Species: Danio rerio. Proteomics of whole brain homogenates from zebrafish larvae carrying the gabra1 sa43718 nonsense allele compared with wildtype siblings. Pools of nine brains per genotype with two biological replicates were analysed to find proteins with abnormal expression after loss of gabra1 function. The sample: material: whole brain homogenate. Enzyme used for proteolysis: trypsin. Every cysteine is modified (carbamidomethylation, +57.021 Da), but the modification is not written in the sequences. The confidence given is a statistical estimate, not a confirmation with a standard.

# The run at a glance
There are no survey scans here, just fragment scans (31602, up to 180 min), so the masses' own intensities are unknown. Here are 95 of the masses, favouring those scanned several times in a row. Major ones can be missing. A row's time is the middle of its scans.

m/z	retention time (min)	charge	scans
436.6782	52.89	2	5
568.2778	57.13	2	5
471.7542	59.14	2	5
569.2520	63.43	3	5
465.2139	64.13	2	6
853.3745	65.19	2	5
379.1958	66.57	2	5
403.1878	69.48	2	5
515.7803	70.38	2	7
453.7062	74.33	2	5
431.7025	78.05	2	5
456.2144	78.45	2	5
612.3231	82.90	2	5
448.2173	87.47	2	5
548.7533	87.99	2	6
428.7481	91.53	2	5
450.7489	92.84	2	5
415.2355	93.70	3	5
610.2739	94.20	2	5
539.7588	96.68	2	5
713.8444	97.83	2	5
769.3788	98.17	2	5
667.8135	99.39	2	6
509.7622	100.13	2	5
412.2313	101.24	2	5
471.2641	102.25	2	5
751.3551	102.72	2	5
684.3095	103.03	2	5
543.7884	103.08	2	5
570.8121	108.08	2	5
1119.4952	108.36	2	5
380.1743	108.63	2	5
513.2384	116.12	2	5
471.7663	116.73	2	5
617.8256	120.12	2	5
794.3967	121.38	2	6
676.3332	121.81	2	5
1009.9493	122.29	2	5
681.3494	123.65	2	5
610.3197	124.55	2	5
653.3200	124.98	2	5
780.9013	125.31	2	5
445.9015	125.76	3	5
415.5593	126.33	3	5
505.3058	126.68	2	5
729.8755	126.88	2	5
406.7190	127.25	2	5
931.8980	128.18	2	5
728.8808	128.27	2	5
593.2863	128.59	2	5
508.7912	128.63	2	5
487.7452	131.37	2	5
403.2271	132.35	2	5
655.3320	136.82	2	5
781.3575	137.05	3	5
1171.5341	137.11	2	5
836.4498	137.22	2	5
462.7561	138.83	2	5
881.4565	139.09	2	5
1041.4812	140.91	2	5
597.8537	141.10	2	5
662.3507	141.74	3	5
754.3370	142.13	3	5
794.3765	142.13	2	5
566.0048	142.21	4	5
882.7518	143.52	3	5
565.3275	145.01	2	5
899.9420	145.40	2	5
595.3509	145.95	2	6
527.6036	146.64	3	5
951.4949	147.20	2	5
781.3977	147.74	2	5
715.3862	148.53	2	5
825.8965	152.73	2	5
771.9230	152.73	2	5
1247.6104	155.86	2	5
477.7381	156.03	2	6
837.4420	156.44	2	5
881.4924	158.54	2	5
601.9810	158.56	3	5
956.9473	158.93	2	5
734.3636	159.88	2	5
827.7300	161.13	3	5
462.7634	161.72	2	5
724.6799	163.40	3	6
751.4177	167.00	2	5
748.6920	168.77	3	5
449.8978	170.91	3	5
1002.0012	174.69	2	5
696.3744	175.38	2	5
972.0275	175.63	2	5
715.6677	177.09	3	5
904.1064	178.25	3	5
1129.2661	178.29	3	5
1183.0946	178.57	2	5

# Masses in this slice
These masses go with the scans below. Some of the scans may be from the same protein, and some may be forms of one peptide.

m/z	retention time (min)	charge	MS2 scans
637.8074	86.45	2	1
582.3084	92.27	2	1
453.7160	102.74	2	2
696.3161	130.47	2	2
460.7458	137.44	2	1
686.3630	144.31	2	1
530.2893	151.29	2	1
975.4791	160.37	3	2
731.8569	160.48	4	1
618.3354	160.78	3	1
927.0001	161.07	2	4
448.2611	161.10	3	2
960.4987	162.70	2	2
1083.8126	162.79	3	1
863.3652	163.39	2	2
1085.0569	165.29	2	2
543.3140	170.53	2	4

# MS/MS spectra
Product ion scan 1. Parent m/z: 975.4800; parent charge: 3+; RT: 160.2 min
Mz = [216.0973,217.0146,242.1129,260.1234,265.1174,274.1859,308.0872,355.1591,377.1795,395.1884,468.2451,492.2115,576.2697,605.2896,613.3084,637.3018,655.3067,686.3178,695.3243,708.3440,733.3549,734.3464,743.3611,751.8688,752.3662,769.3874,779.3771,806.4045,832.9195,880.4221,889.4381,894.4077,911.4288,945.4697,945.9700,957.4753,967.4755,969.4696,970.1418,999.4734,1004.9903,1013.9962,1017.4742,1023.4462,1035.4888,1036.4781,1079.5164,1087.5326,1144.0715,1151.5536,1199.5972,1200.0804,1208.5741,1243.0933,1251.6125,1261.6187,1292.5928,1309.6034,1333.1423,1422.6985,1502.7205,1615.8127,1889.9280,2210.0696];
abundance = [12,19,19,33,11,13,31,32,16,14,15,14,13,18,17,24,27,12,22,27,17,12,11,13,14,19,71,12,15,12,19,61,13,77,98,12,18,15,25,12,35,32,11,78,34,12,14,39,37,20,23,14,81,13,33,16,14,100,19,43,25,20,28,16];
Peaks accounted for: 637.3018 y5, 708.3440 y6 +A, 779.3771 y7 +A, 894.4077 y8 +D, 1023.4462 y9 +E, 1151.5536 y10 +K, 576.2697 y10^2+, 1208.5741 y11 +G, 1309.6034 y12 +T, 655.3067 y12^2+, 1422.6985 y13 +I, 1889.9280 y17, 945.4697 y17^2+, 1013.9962 y18^2+ +H, 1087.5326 y19^2+ +F, 1144.0715 y20^2+ +L, 1251.6125 y22^2+ +SQ, 1333.1423 y23^2+ +Y, 260.1234 b3 +TGT, 1035.4888 b9, 695.3243 b12^2+ +PEQ, 1502.7205 b13 +L, 751.8688 b13^2+, 1615.8127 b14 +I, 1292.5928 y12-17, 1004.9903 y18-18^2+, 1199.5972 y21-17^2+, 1243.0933 y22-17^2+, 242.1129 b3-18, 492.2115 b5-18, 733.3549 b7-18, 880.4221 b8-18, 1017.4742 b9-18, 686.3178 b12-18^2+, 743.3611 b13-17^2+, 969.4696 prec-18^3+, 216.0973 int(SQ), 265.1174 int(TY), 355.1591 int(PEQ), 468.2451 int(PEQL), 752.3662 b13^2+ isotope, 945.9700 y17^2+ isotope
Putative peptide: TGTYSQLFHPEQLITGKEDAANNYAR
Chance of being right: 99%
Source protein: a variant or close relative of Tubulin alpha chain (tuba1a, Q6NWK7)

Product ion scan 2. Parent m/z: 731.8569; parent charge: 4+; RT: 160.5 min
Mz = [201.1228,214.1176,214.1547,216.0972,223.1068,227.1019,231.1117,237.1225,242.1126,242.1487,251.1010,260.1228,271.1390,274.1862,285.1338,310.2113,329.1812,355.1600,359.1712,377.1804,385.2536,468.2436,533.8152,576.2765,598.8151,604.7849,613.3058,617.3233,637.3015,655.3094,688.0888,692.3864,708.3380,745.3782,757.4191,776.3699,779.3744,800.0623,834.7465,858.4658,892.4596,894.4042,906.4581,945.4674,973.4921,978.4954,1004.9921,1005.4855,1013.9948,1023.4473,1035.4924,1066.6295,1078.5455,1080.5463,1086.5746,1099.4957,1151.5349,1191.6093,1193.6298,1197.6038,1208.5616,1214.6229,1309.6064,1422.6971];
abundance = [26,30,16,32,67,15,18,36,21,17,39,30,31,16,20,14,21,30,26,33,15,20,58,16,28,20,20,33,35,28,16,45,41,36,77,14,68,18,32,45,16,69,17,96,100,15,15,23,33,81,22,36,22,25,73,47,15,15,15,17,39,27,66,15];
The same neutral mass as scan 1, at another charge and at about the same time. Recurring here: scan 1's y10, y10^2+, y11, y12, y12^2+, y13, y17^2+ and y18^2+.
Peaks accounted for: 637.3015 y5, 708.3380 y6 +A, 779.3744 y7 +A, 894.4042 y8 +D, 1023.4473 y9 +E, 1151.5349 y10 +K, 576.2765 y10^2+, 1208.5616 y11 +G, 604.7849 y11^2+, 1309.6064 y12 +T, 655.3094 y12^2+, 1422.6971 y13 +I, 945.4674 y17^2+, 1013.9948 y18^2+ +H, 834.7465 y22^3+, 260.1228 b3 +TGT, 1035.4924 b9, 1004.9921 y18-18^2+, 1005.4855 y18-17^2+, 242.1126 b3-18, 329.1812 int(SQL), 355.1600 int(PEQ), 468.2436 int(PEQL)
Putative peptide: TGTYSQLFHPEQLITGKEDAANNYAR
Chance of being right: 99%
Source protein: a variant or close relative of Tubulin alpha chain (tuba1a, Q6NWK7)

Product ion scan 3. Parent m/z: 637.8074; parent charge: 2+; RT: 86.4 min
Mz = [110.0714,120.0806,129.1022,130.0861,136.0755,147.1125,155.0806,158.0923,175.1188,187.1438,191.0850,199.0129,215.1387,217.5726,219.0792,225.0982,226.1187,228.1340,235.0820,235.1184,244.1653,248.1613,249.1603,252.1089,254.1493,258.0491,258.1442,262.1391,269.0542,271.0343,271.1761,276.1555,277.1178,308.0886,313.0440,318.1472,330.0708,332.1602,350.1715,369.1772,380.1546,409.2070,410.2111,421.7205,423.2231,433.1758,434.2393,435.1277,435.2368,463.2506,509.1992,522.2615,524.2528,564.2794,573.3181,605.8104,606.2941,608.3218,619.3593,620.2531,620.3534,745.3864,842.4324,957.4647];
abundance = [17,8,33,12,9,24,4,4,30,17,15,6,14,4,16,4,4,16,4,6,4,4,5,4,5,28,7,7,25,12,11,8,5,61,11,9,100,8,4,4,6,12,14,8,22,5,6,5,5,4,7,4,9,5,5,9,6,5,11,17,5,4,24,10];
Peaks accounted for: 147.1125 y1 +K, 608.3218 y6, 745.3864 y7 +H, 842.4324 y8 +P, 421.7205 y8^2+, 957.4647 y9 +D, 564.2794 y11^2+ +AV, 219.0792 b2 +M[Oxidation]A, 318.1472 b3 +V, 433.1758 b4 +D, 129.1022 y1-18, 130.0861 y1-17, 155.0806 b2-64, 254.1493 b3-64, 369.1772 b4-64, 191.0850 a2, 110.0714 imm(H)
Putative peptide: M[Oxidation]AVDPHSLSSSK
Chance of being right: 99%
Source protein: Calbindin 2, (Calretinin) (calb2b, Q6PC56)

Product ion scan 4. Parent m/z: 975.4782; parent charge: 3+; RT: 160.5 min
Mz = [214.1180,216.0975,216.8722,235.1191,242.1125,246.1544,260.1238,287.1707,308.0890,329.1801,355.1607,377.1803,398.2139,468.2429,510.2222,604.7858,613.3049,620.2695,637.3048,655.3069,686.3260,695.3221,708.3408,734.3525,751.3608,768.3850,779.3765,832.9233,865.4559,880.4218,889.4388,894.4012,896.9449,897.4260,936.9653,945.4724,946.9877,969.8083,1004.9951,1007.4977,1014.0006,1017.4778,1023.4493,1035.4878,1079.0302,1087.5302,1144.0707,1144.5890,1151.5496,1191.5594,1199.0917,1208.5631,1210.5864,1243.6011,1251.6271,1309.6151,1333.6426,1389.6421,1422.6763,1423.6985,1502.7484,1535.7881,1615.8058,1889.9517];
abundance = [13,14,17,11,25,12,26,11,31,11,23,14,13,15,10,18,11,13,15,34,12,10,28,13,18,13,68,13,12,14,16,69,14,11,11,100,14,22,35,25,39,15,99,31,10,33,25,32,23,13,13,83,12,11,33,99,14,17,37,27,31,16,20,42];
Same precursor as scan 1 and at about the same time. The peaks in common include that scan's y12^2+, y13, y17, y17^2+, y18^2+, y19^2+, y20^2+ and y22^2+.
Peaks accounted for: 246.1544 y2 +AR, 637.3048 y5 +NNY, 708.3408 y6 +A, 779.3765 y7 +A, 894.4012 y8 +D, 1023.4493 y9 +E, 1151.5496 y10 +K, 1208.5631 y11 +G, 604.7858 y11^2+, 1309.6151 y12 +T, 655.3069 y12^2+, 1422.6763 y13 +I, 1535.7881 y14 +L, 768.3850 y14^2+, 896.9449 y16^2+ +EQ, 1889.9517 y17 +P, 945.4724 y17^2+, 1014.0006 y18^2+ +H, 1087.5302 y19^2+ +F, 1144.0707 y20^2+ +L, 1251.6271 y22^2+ +SQ, 260.1238 b3 +TGT, 510.2222 b5 +YS, 751.3608 b7 +QL, 1035.4878 b9 +FH, 1389.6421 b12 +PEQ, 695.3221 b12^2+, 1502.7484 b13 +L, 1615.8058 b14 +I, 936.9653 y17-17^2+, 1004.9951 y18-18^2+, 1079.0302 y19-17^2+, 1199.0917 y21-18^2+, 242.1125 b3-18, 620.2695 b6-18, 880.4218 b8-18, 1017.4778 b9-18, 686.3260 b12-18^2+, 1007.4977 b18-17^2+, 969.8083 prec-17^3+, 216.0975 int(SQ), 235.1191 int(HP), 287.1707 int(TGK), 329.1801 int(SQL), 355.1607 int(PEQ), 468.2429 int(PEQL)
Putative peptide: TGTYSQLFHPEQLITGKEDAANNYAR
Chance of being right: 99%
Source protein: a variant or close relative of Tubulin alpha chain (tuba1a, Q6NWK7)

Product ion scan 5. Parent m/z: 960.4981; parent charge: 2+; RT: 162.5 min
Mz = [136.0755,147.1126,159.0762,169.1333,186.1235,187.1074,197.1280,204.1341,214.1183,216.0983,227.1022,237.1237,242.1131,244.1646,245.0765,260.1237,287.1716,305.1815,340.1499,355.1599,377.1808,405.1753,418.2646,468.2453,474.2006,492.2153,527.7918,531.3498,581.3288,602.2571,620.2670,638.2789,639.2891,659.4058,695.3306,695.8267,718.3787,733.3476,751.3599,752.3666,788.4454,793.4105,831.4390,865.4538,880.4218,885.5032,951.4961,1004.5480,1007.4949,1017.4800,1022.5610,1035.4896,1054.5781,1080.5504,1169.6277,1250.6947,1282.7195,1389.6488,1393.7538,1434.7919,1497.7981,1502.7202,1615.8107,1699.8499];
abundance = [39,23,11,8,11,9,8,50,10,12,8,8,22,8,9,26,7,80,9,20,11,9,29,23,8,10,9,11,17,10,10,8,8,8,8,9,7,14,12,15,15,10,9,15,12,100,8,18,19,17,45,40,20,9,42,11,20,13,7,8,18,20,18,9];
Compared with scan 2, this peptide measures about 1004.42 Da lighter. Shared peaks include that scan's b3 and b9. Shifted by that mass: scan 2's y10 to 147.1126 (y1 here), y12 to 305.1815 (y3 here).
Peaks accounted for: 147.1126 y1 +K, 204.1341 y2 +G, 305.1815 y3 +T, 418.2646 y4 +I, 531.3498 y5 +L, 659.4058 y6 +Q, 788.4454 y7 +E, 885.5032 y8 +P, 1022.5610 y9 +H, 1169.6277 y10 +F, 1282.7195 y11 +L, 1497.7981 y13 +SQ, 159.0762 b2 +TG, 260.1237 b3 +T, 638.2789 b6 +YSQ, 751.3599 b7 +L, 1035.4896 b9 +FH, 1389.6488 b12 +PEQ, 695.3306 b12^2+, 1502.7202 b13 +L, 1615.8107 b14 +I, 186.1235 y2-18, 187.1074 y2-17, 287.1716 y3-18, 1004.5480 y9-18, 1393.7538 y12-17, 242.1131 b3-18, 405.1753 b4-18, 620.2670 b6-18, 733.3476 b7-18, 880.4218 b8-18, 1017.4800 b9-18, 1007.4949 a9, 951.4961 prec-18^2+, 216.0983 int(SQ), 227.1022 int(PE), 355.1599 int(PEQ), 468.2453 int(PEQL), 581.3288 int(PEQLI), 136.0755 imm(Y), 695.8267 b12^2+ isotope
Putative peptide: TGTYSQLFHPEQLITGK
Chance of being right: 99%
Source protein: a variant or close relative of Tubulin alpha chain (tuba1a, Q6NWK7)

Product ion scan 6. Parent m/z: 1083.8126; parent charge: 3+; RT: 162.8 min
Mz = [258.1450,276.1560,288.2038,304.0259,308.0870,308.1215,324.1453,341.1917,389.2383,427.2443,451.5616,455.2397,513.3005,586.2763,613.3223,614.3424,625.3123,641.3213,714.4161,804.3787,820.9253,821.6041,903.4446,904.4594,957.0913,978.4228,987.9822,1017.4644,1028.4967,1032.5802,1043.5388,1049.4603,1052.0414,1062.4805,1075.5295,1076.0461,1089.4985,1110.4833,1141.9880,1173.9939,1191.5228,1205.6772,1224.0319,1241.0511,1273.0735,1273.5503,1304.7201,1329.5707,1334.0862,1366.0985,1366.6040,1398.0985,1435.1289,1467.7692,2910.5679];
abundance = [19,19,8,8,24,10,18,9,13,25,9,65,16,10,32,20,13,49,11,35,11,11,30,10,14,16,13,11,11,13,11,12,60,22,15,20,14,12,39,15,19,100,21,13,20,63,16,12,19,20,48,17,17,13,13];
Peaks accounted for: 276.1560 y2 +EK, 389.2383 y3 +L, 1173.9939 y21^2+, 1398.0985 y24^2+ +WYV, 455.2397 b4, 641.3213 b5 +W, 804.3787 b6 +Y, 903.4446 b7 +V, 1089.4985 b9 +GE, 258.1450 y2-18, 513.3005 y5-18, 1141.9880 y21-64^2+, 1366.0985 y24-64^2+, 427.2443 a4, 613.3223 a5, 1062.4805 prec-64^3+, 586.2763 int(VHWY), 1366.6040 y24-64^2+ isotope
Putative peptide: AFVHWYVGEGM[Oxidation]EEGEFSEAREDM[Oxidation]AALEK
Chance of being right: 90%
Source protein: Tubulin alpha chain (tuba1a, Q6NWK7)

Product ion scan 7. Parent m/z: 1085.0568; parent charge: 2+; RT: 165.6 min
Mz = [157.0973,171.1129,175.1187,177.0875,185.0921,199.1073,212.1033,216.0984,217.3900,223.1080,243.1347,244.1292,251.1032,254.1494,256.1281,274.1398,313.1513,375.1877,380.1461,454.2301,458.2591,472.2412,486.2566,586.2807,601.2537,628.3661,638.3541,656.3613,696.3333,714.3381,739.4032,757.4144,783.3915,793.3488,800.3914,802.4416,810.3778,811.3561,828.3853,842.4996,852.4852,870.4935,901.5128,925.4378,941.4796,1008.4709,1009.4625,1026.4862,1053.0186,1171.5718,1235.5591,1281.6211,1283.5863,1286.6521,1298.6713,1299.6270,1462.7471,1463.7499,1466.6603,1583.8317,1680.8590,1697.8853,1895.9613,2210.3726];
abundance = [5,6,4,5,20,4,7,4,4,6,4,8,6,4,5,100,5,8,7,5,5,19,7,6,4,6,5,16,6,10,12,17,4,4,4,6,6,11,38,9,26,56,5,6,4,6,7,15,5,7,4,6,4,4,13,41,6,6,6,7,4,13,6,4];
Peaks accounted for: 177.0875 y2 +SA, 274.1398 y3 +P, 375.1877 y4 +T, 472.2412 y5 +P, 586.2807 y6 +N, 1299.6270 y14, 244.1292 b2 +KD, 486.2566 b4 +EI, 656.3613 b6 +GL, 757.4144 b7 +T, 870.4935 b8 +I, 1583.8317 b16, 1697.8853 b17 +N, 1895.9613 b19 +PT, 256.1281 y3-18, 454.2301 y5-18, 783.3915 y8-17, 638.3541 b6-18, 739.4032 b7-18, 852.4852 b8-18, 1680.8590 b17-17, 458.2591 a4, 628.3661 a6, 842.4996 a8, 157.0973 int(PS-28), 171.1129 int(IG), 185.0921 int(PS), 199.1073 int(PT), 212.1033 int(NP), 243.1347 int(EI), 313.1513 int(NPT)
Putative peptide: KDEIGLTIPGSNGSTLNPTPSA
Chance of being right: 90%
Source protein: Transporter (slc6a9, Q4FIV6)

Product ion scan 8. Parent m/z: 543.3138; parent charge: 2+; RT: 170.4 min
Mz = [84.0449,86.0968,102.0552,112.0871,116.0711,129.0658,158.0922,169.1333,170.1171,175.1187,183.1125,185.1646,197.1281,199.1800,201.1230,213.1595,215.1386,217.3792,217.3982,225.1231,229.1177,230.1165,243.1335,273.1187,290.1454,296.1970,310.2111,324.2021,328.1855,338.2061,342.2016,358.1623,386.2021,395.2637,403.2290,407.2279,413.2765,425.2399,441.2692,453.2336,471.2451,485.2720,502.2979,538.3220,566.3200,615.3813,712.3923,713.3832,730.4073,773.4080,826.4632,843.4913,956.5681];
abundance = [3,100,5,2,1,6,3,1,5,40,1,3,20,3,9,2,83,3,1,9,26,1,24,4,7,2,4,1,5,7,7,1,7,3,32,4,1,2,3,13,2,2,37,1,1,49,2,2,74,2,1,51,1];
Peaks accounted for: 175.1187 y1 +R, 290.1454 y2 +D, 403.2290 y3 +L, 502.2979 y4 +V, 615.3813 y5 +L, 730.4073 y6 +D, 843.4913 y7 +I, 956.5681 y8 +I, 243.1335 b2 +EI, 471.2451 b4 +ID, 158.0922 y1-17, 273.1187 y2-17, 386.2021 y3-17, 485.2720 y4-17, 712.3923 y6-18, 713.3832 y6-17, 826.4632 y7-17, 225.1231 b2-18, 338.2061 b3-18, 453.2336 b4-18, 566.3200 b5-18, 102.0552 a1, 215.1386 a2, 185.1646 int(LV-28), 201.1230 int(ID-28), 213.1595 int(LV), 229.1177 int(ID), 328.1855 int(DLV), 342.2016 int(IID), 441.2692 int(IDLV), 84.0449 imm(E-18), 86.0968 imm(L/I), 112.0871 imm(R-17)
Putative peptide: EIIDLVLDR
Chance of being right: 50%
Could also be: ELIDLVLDR, 50%
Source protein: Tubulin alpha chain (tuba1a, Q6NWK7)

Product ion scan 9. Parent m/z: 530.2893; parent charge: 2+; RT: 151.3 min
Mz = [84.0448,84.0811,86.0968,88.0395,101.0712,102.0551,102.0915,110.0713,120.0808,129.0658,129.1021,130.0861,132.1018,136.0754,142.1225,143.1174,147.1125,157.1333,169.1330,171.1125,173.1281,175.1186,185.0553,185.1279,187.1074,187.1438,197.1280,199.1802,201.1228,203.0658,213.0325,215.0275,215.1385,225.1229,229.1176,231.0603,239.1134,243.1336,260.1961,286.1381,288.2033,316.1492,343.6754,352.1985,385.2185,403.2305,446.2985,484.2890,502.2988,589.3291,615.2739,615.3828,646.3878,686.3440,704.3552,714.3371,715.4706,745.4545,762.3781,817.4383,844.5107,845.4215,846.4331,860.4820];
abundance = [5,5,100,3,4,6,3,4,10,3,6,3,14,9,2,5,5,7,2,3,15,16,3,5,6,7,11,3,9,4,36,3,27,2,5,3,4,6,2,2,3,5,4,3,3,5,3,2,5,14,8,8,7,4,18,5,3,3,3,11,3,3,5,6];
Peaks accounted for: 175.1186 y1 +R, 403.2305 y3 +LD, 502.2988 y4 +V, 589.3291 y5 +S, 704.3552 y6 +D, 817.4383 y7 +I, 243.1336 b2 +EI, 385.2185 y3-18, 484.2890 y4-18, 686.3440 y6-18, 343.6754 y6-18^2+, 225.1229 b2-18, 102.0551 a1, 215.1385 a2, 185.0553 int(DS-18), 187.1074 int(SV), 201.1228 int(ID-28), 203.0658 int(DS), 229.1176 int(ID), 316.1492 int(IDS), 84.0448 imm(E-18), 86.0968 imm(L/I), 88.0395 imm(D)
Putative peptide: EIIDSVLDR
Chance of being right: 99%
Source protein: a variant or close relative of Tubulin alpha chain (tuba1a, Q6NWK7)

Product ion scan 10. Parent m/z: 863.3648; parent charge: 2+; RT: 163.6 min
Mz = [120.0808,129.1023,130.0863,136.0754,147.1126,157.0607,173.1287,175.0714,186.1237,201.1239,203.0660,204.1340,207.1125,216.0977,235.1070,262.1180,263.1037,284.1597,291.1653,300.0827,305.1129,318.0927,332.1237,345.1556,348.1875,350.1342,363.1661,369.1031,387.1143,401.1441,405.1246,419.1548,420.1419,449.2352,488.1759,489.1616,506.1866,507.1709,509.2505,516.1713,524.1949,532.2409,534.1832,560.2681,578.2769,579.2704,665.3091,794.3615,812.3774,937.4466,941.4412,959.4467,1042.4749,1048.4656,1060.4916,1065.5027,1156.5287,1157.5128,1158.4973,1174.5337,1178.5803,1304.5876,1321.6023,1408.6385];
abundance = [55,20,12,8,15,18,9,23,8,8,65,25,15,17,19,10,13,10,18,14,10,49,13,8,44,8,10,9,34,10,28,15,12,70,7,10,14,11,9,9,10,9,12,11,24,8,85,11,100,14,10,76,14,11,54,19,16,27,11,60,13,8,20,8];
Peaks accounted for: 147.1126 y1 +K, 204.1340 y2 +G, 291.1653 y3 +S, 348.1875 y4 +G, 449.2352 y5 +T, 578.2769 y6 +E, 665.3091 y7 +S, 812.3774 y8 +F, 959.4467 y9 +F, 1060.4916 y10 +T, 1174.5337 y11 +N, 1321.6023 y12 +F, 1408.6385 y13 +S, 203.0660 b2 +SD, 318.0927 b3 +D, 405.1246 b4 +S, 129.1023 y1-18, 130.0863 y1-17, 186.1237 y2-18, 560.2681 y6-18, 794.3615 y8-18, 941.4412 y9-18, 1042.4749 y10-18, 1156.5287 y11-18, 1157.5128 y11-17, 1304.5876 y12-17, 300.0827 b3-18, 387.1143 b4-18, 534.1832 b5-18, 175.0714 a2, 207.1125 int(SF-28), 216.0977 int(NT), 235.1070 int(SF), 262.1180 int(FN), 332.1237 int(DSF-18), 345.1556 int(FNT-18), 350.1342 int(DSF), 363.1661 int(FNT), 120.0808 imm(F)
Putative peptide: SDDSFNTFFSETGSGK
Chance of being right: 99%
Source protein: a variant or close relative of Tubulin alpha chain (tuba1a, Q6NWK7)

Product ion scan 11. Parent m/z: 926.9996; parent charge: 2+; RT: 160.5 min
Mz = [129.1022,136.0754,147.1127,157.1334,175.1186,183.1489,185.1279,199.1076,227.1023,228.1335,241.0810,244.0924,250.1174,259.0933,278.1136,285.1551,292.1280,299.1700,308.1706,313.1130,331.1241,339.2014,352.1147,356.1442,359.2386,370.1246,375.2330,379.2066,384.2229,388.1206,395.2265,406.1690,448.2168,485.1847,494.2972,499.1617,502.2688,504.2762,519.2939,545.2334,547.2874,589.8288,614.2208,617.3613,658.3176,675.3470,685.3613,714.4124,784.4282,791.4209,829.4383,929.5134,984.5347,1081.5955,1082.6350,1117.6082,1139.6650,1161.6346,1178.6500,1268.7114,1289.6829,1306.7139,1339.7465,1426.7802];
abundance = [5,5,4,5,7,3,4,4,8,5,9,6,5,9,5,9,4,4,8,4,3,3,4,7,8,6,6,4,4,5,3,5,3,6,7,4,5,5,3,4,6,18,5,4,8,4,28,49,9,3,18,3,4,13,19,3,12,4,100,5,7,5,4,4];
Peaks accounted for: 175.1186 y1 +R, 359.2386 y3 +LA, 685.3613 y7, 784.4282 y8 +V, 984.5347 y10 +TV, 1081.5955 y11 +P, 1178.6500 y12 +P, 589.8288 y12^2+, 1306.7139 y13 +Q, 384.2229 b4, 547.2874 b5 +Y, 675.3470 b6 +Q, 1161.6346 y12-17, 1289.6829 y13-17, 658.3176 b6-17, 129.1022 a2, 519.2939 a5, 199.1076 int(PT), 228.1335 int(IN), 250.1174 int(NY-28), 278.1136 int(NY), 285.1551 int(GIN), 292.1280 int(YQ), 395.2265 int(PPTV), 406.1690 int(NYQ), 448.2168 int(GINY), 494.2972 int(PPTVV), 136.0754 imm(Y)
Putative peptide: VGINYQPPTVVPGGDLAR
Chance of being right: 99%
Source protein: a variant or close relative of Tubulin alpha chain (tuba1a, Q6NWK7)
Likely also present: AINESAEGPPTELTILAK (2+), giving 147.1127 y1, 185.1279 b2, 299.1700 b3, 1139.6650 y11, 1268.7114 y12, 1339.7465 y13, 1426.7802 y14

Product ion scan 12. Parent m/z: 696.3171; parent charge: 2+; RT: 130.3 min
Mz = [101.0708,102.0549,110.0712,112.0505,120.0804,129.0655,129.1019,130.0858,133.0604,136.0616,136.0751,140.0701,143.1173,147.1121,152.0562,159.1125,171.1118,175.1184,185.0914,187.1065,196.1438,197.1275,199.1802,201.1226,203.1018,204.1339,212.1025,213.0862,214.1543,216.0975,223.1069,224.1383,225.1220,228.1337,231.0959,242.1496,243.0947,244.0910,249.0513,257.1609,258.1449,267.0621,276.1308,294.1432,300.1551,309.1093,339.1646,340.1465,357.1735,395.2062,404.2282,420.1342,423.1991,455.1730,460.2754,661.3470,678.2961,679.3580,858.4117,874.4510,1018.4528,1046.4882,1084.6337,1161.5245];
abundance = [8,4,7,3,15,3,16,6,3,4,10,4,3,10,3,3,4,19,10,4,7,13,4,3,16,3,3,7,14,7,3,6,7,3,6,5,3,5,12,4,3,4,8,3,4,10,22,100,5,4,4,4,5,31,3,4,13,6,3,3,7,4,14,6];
Peaks accounted for: 147.1121 y1 +K, 460.2754 y4 +ALE, 874.4510 y8, 1046.4882 y10 +GD, 1161.5245 y11 +D, 231.0959 b2 +TE, 129.1019 y1-18, 130.0858 y1-17, 258.1449 y2-18, 213.0862 b2-18, 203.1018 a2, 102.0549 imm(E)
Putative peptide: TEDGDADIDALEK
Chance of being right: 90%
Source protein: Signal recognition particle receptor subunit beta (srprb, Q6DGW3)

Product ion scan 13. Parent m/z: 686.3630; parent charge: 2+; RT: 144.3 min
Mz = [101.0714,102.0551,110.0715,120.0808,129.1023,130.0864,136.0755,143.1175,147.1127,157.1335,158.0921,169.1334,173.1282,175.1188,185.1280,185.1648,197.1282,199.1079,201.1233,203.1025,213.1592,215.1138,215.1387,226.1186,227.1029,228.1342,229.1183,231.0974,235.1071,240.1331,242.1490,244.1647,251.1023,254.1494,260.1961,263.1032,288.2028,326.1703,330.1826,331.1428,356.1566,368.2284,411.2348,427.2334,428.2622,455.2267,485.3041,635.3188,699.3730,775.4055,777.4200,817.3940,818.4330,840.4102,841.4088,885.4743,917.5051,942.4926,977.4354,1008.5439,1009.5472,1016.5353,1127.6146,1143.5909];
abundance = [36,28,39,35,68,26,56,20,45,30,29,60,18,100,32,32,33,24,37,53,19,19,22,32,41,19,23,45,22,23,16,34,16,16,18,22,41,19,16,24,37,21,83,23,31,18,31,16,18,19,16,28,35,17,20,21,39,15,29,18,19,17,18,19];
Peaks accounted for: 175.1188 y1 +R, 288.2028 y2 +I, 818.4330 y7, 917.5051 y8 +V, 1143.5909 y10 +PE, 229.1183 b2 +EV, 326.1703 b3 +P, 158.0921 y1-17, 102.0551 a1, 201.1233 a2, 101.0714 imm(Q)
Putative peptide: EVPEVSQSIDIR
Chance of being right: 99%
Source protein: Myosin-binding protein C, slow-type isoform X1 (mybpc1, A0AC58J6F6)

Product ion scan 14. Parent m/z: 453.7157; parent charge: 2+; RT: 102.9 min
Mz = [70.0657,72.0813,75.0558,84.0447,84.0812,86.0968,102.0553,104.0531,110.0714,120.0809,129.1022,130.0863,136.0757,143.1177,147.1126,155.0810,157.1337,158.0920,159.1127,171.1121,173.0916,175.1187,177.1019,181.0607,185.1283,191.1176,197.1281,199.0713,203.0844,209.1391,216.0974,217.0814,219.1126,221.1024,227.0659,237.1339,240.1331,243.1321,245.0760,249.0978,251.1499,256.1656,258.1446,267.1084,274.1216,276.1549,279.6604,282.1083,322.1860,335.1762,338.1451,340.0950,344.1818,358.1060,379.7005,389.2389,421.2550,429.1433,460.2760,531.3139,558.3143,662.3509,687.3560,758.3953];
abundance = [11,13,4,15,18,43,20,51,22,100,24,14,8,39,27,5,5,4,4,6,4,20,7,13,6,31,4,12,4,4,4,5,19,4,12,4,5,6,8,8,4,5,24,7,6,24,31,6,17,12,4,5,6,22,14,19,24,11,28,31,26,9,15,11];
Peaks accounted for: 147.1126 y1 +K, 276.1549 y2 +E, 389.2389 y3 +L, 460.2760 y4 +A, 531.3139 y5 +A, 662.3509 y6 +M, 245.0760 b2 +ED, 129.1022 y1-18, 130.0863 y1-17, 258.1446 y2-18, 227.0659 b2-18, 358.1060 b3-18, 429.1433 b4-18, 102.0553 a1, 217.0814 a2, 256.1656 int(AAL), 274.1216 int(MAA), 84.0447 imm(E-18), 84.0812 imm(K-17), 86.0968 imm(L/I), 104.0531 imm(M)
Putative peptide: EDMAALEK
Chance of being right: 99%
Source protein: Tubulin alpha chain (tuba1a, Q6NWK7)
Likely also present: FAEHVFR (2+), giving 175.1187 y1, 219.1126 b2, 322.1860 y2, 421.2550 y3, 558.3143 y4, 687.3560 y5, 758.3953 y6

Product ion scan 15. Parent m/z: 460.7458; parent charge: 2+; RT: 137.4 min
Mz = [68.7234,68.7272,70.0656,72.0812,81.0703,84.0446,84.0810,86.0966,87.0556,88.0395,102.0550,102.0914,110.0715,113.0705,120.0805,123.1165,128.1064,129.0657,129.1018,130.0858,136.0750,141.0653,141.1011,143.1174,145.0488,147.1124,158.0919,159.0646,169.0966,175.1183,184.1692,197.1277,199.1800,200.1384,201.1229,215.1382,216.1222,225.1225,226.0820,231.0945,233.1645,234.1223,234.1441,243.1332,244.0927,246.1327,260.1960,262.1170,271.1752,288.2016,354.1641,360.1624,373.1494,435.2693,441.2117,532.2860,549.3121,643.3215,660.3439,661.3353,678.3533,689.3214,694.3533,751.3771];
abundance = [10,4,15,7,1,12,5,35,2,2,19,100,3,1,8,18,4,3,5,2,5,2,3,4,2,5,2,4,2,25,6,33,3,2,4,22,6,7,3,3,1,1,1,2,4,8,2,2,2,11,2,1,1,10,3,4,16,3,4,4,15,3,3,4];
Peaks accounted for: 175.1183 y1 +R, 288.2016 y2 +I, 435.2693 y3 +F, 549.3121 y4 +N, 678.3533 y5 +E, 243.1332 b2 +EL, 158.0919 y1-17, 271.1752 y2-17, 532.2860 y4-17, 660.3439 y5-18, 225.1225 b2-18, 354.1641 b3-18, 102.0550 a1, 215.1382 a2, 84.0446 imm(E-18), 86.0966 imm(L/I), 87.0556 imm(N), 120.0805 imm(F)
Putative peptide: ELENFIR
Chance of being right: 99%
Source protein: Calbindin 2, (Calretinin) (calb2b, Q6PC56)

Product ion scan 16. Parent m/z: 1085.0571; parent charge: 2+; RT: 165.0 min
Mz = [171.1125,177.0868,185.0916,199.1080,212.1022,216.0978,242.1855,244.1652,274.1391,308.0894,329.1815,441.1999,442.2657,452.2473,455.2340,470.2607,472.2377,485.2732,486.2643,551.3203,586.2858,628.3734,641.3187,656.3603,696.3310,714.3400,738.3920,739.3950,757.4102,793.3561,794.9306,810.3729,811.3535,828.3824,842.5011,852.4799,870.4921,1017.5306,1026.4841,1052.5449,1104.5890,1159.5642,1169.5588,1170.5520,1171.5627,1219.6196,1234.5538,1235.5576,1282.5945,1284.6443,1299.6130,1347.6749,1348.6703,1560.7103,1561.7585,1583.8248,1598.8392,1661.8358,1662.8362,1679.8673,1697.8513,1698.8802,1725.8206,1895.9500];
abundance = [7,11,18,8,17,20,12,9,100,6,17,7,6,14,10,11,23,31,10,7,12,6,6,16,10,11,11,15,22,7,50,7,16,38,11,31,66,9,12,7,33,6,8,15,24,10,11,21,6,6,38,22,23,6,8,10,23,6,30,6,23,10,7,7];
The same precursor as scan 7. Shared peaks include scan 7's b16, b17, b19, y2, y3, y5, y6 and y14.
Peaks accounted for: 177.0868 y2 +SA, 274.1391 y3 +P, 472.2377 y5 +PT, 586.2858 y6 +N, 1299.6130 y14, 656.3603 b6, 757.4102 b7 +T, 870.4921 b8 +I, 1583.8248 b16, 1697.8513 b17 +N, 1895.9500 b19 +PT, 1282.5945 y14-17, 739.3950 b7-18, 852.4799 b8-18, 1679.8673 b17-18, 842.5011 a8, 329.1815 int(TLN)
Putative peptide: KDEIGLTIPGSNGSTLNPTPSA
Chance of being right: 90%
Source protein: Transporter (slc6a9, Q4FIV6)

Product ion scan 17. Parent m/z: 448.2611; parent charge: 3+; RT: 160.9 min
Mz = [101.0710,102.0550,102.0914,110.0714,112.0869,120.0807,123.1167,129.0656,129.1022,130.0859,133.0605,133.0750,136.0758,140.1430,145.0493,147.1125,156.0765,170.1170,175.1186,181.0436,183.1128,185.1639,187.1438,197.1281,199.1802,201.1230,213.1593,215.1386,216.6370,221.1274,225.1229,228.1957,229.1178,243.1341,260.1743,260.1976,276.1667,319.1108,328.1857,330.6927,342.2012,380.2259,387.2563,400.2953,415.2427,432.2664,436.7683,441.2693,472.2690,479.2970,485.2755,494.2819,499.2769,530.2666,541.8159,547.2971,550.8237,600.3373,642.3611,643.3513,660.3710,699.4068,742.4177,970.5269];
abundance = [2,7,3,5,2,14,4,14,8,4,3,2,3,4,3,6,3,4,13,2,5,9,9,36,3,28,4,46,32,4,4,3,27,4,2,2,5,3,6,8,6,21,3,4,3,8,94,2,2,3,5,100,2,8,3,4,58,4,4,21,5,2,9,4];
Peaks accounted for: 175.1186 y1 +R, 276.1667 y2 +T, 432.2664 y3 +R, 216.6370 y3^2+, 547.2971 y4 +D, 660.3710 y5 +L, 330.6927 y5^2+, 380.2259 y6^2+ +V, 436.7683 y7^2+ +L, 494.2819 y8^2+ +D, 550.8237 y9^2+ +I, 243.1341 b2 +EI, 415.2427 y3-17, 530.2666 y4-17, 642.3611 y5-18, 643.3513 y5-17, 742.4177 y6-17, 970.5269 y8-17, 485.2755 y8-18^2+, 541.8159 y9-18^2+, 225.1229 b2-18, 102.0550 a1, 215.1386 a2, 185.1639 int(LV-28), 201.1230 int(ID-28), 213.1593 int(LV), 229.1178 int(ID), 328.1857 int(DLV), 342.2012 int(IID), 441.2693 int(IDLV), 112.0869 imm(R-17)
Putative peptide: EIIDLVLDRTR
Chance of being right: 99%
Source protein: a variant or close relative of Tubulin alpha chain (tuba1a, Q6NWK7)

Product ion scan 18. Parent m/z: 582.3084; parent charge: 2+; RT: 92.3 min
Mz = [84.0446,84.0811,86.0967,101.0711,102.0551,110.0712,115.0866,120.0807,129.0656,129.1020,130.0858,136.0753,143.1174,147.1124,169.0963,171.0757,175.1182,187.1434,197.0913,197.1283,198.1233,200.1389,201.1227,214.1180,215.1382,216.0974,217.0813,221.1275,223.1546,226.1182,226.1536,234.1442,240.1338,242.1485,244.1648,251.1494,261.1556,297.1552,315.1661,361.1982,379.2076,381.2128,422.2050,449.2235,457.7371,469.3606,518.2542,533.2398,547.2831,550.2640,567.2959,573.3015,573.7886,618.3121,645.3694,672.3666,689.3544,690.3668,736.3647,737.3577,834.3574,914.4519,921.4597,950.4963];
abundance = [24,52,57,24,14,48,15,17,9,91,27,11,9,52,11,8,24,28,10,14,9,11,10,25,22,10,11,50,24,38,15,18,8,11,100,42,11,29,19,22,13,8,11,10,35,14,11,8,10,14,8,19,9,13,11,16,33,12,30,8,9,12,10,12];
Peaks accounted for: 147.1124 y1 +K, 422.2050 y3 +M[Oxidation]Q, 550.2640 y4 +Q, 736.3647 y6 +SV, 950.4963 y8 +TL, 214.1180 b2 +VN, 315.1661 b3 +T, 129.1020 y1-18, 130.0858 y1-17, 533.2398 y4-17, 672.3666 y6-64, 197.0913 b2-17, 297.1552 b3-18, 573.3015 prec-18^2+, 573.7886 prec-17^2+, 84.0446 imm(Q-17), 84.0811 imm(K-17), 86.0967 imm(L/I), 101.0711 imm(Q)
Putative peptide: VNTLSVQM[Oxidation]QK
Chance of being right: 99%
Source protein: Trifunctional enzyme subunit alpha, mitochondrial (hadhab, A3KMH5)

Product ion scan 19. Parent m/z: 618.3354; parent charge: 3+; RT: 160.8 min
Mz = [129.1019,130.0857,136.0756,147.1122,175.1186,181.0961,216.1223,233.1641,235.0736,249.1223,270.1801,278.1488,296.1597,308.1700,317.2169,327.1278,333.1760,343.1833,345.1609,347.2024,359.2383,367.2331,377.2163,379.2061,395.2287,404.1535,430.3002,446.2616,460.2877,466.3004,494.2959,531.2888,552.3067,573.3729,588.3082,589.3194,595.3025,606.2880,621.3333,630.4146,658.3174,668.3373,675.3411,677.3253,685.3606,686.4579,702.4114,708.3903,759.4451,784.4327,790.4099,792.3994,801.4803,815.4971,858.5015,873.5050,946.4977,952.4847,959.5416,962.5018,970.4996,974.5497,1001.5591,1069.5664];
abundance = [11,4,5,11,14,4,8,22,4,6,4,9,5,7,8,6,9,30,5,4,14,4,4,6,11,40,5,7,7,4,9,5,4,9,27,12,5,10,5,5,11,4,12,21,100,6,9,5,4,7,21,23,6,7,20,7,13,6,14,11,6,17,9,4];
The same neutral mass as scan 11, in a different charge state and at about the same time. The peaks in common include scan 11's b6, y1, y3, y7 and y8.
Peaks accounted for: 175.1186 y1 +R, 359.2383 y3 +LA, 531.2888 y5 +GD, 588.3082 y6 +G, 685.3606 y7 +P, 343.1833 y7^2+, 784.4327 y8 +V, 792.3994 y15^2+, 270.1801 b3 +VGI, 675.3411 b6 +NYQ, 970.4996 b9 +PPT, 1069.5664 b10 +V, 668.3373 y7-17, 658.3174 b6-17, 952.4847 b9-18, 129.1019 a2, 278.1488 int(PPT-18), 296.1597 int(PPT), 327.1278 int(PGGD), 395.2287 int(PPTV), 494.2959 int(PPTVV), 136.0756 imm(Y)
Putative peptide: VGINYQPPTVVPGGDLAR
Chance of being right: 99%
Source protein: a variant or close relative of Tubulin alpha chain (tuba1a, Q6NWK7)
Likely also present: VAHALENGLGVIACIGEK (3+), giving 147.1122 y1, 308.1700 b3, 333.1760 y3, 379.2061 b4, 446.2616 y4, 606.2880 y5, 621.3333 b6, 677.3253 y6, 790.4099 y7, 946.4977 y9, 962.5018 b10

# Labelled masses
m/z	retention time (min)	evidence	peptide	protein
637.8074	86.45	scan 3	M[Oxidation]AVDPHSLSSSK	calb2b
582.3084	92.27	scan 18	VNTLSVQM[Oxidation]QK	hadhab
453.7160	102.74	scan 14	EDMAALEK	tuba1a
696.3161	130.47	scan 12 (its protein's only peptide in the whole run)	TEDGDADIDALEK	srprb (rests on one peptide)
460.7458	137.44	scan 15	ELENFIR	calb2b
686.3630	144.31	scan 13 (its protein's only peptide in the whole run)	EVPEVSQSIDIR	mybpc1 (rests on one peptide)
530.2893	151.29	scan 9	EIIDSVLDR	a variant or close relative of tuba1a
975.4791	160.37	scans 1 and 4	TGTYSQLFHPEQLITGKEDAANNYAR	a variant or close relative of tuba1a
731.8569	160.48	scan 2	TGTYSQLFHPEQLITGKEDAANNYAR	a variant or close relative of tuba1a
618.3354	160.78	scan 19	VGINYQPPTVVPGGDLAR	a variant or close relative of tuba1a
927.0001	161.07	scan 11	VGINYQPPTVVPGGDLAR	a variant or close relative of tuba1a
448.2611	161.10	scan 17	EIIDLVLDRTR	a variant or close relative of tuba1a
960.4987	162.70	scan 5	TGTYSQLFHPEQLITGK	a variant or close relative of tuba1a
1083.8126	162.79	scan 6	AFVHWYVGEGM[Oxidation]EEGEFSEAREDM[Oxidation]AALEK	tuba1a
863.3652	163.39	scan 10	SDDSFNTFFSETGSGK	a variant or close relative of tuba1a
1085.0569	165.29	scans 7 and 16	KDEIGLTIPGSNGSTLNPTPSA	slc6a9
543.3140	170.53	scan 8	EIIDLVLDR (I or L uncertain)	tuba1a

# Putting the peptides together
- Scans 1, 2, 4, 5, 6, 8, 9, 10, 11, 14, 17 and 19: 9 peptides of Tubulin alpha chain (tuba1a, Q6NWK7) or of its close relatives.
- Scans 3 and 15: 2 peptides of Calbindin 2, (Calretinin) (calb2b, Q6PC56). These scans cover residues 40-46 and 231-242 of its 269 residues.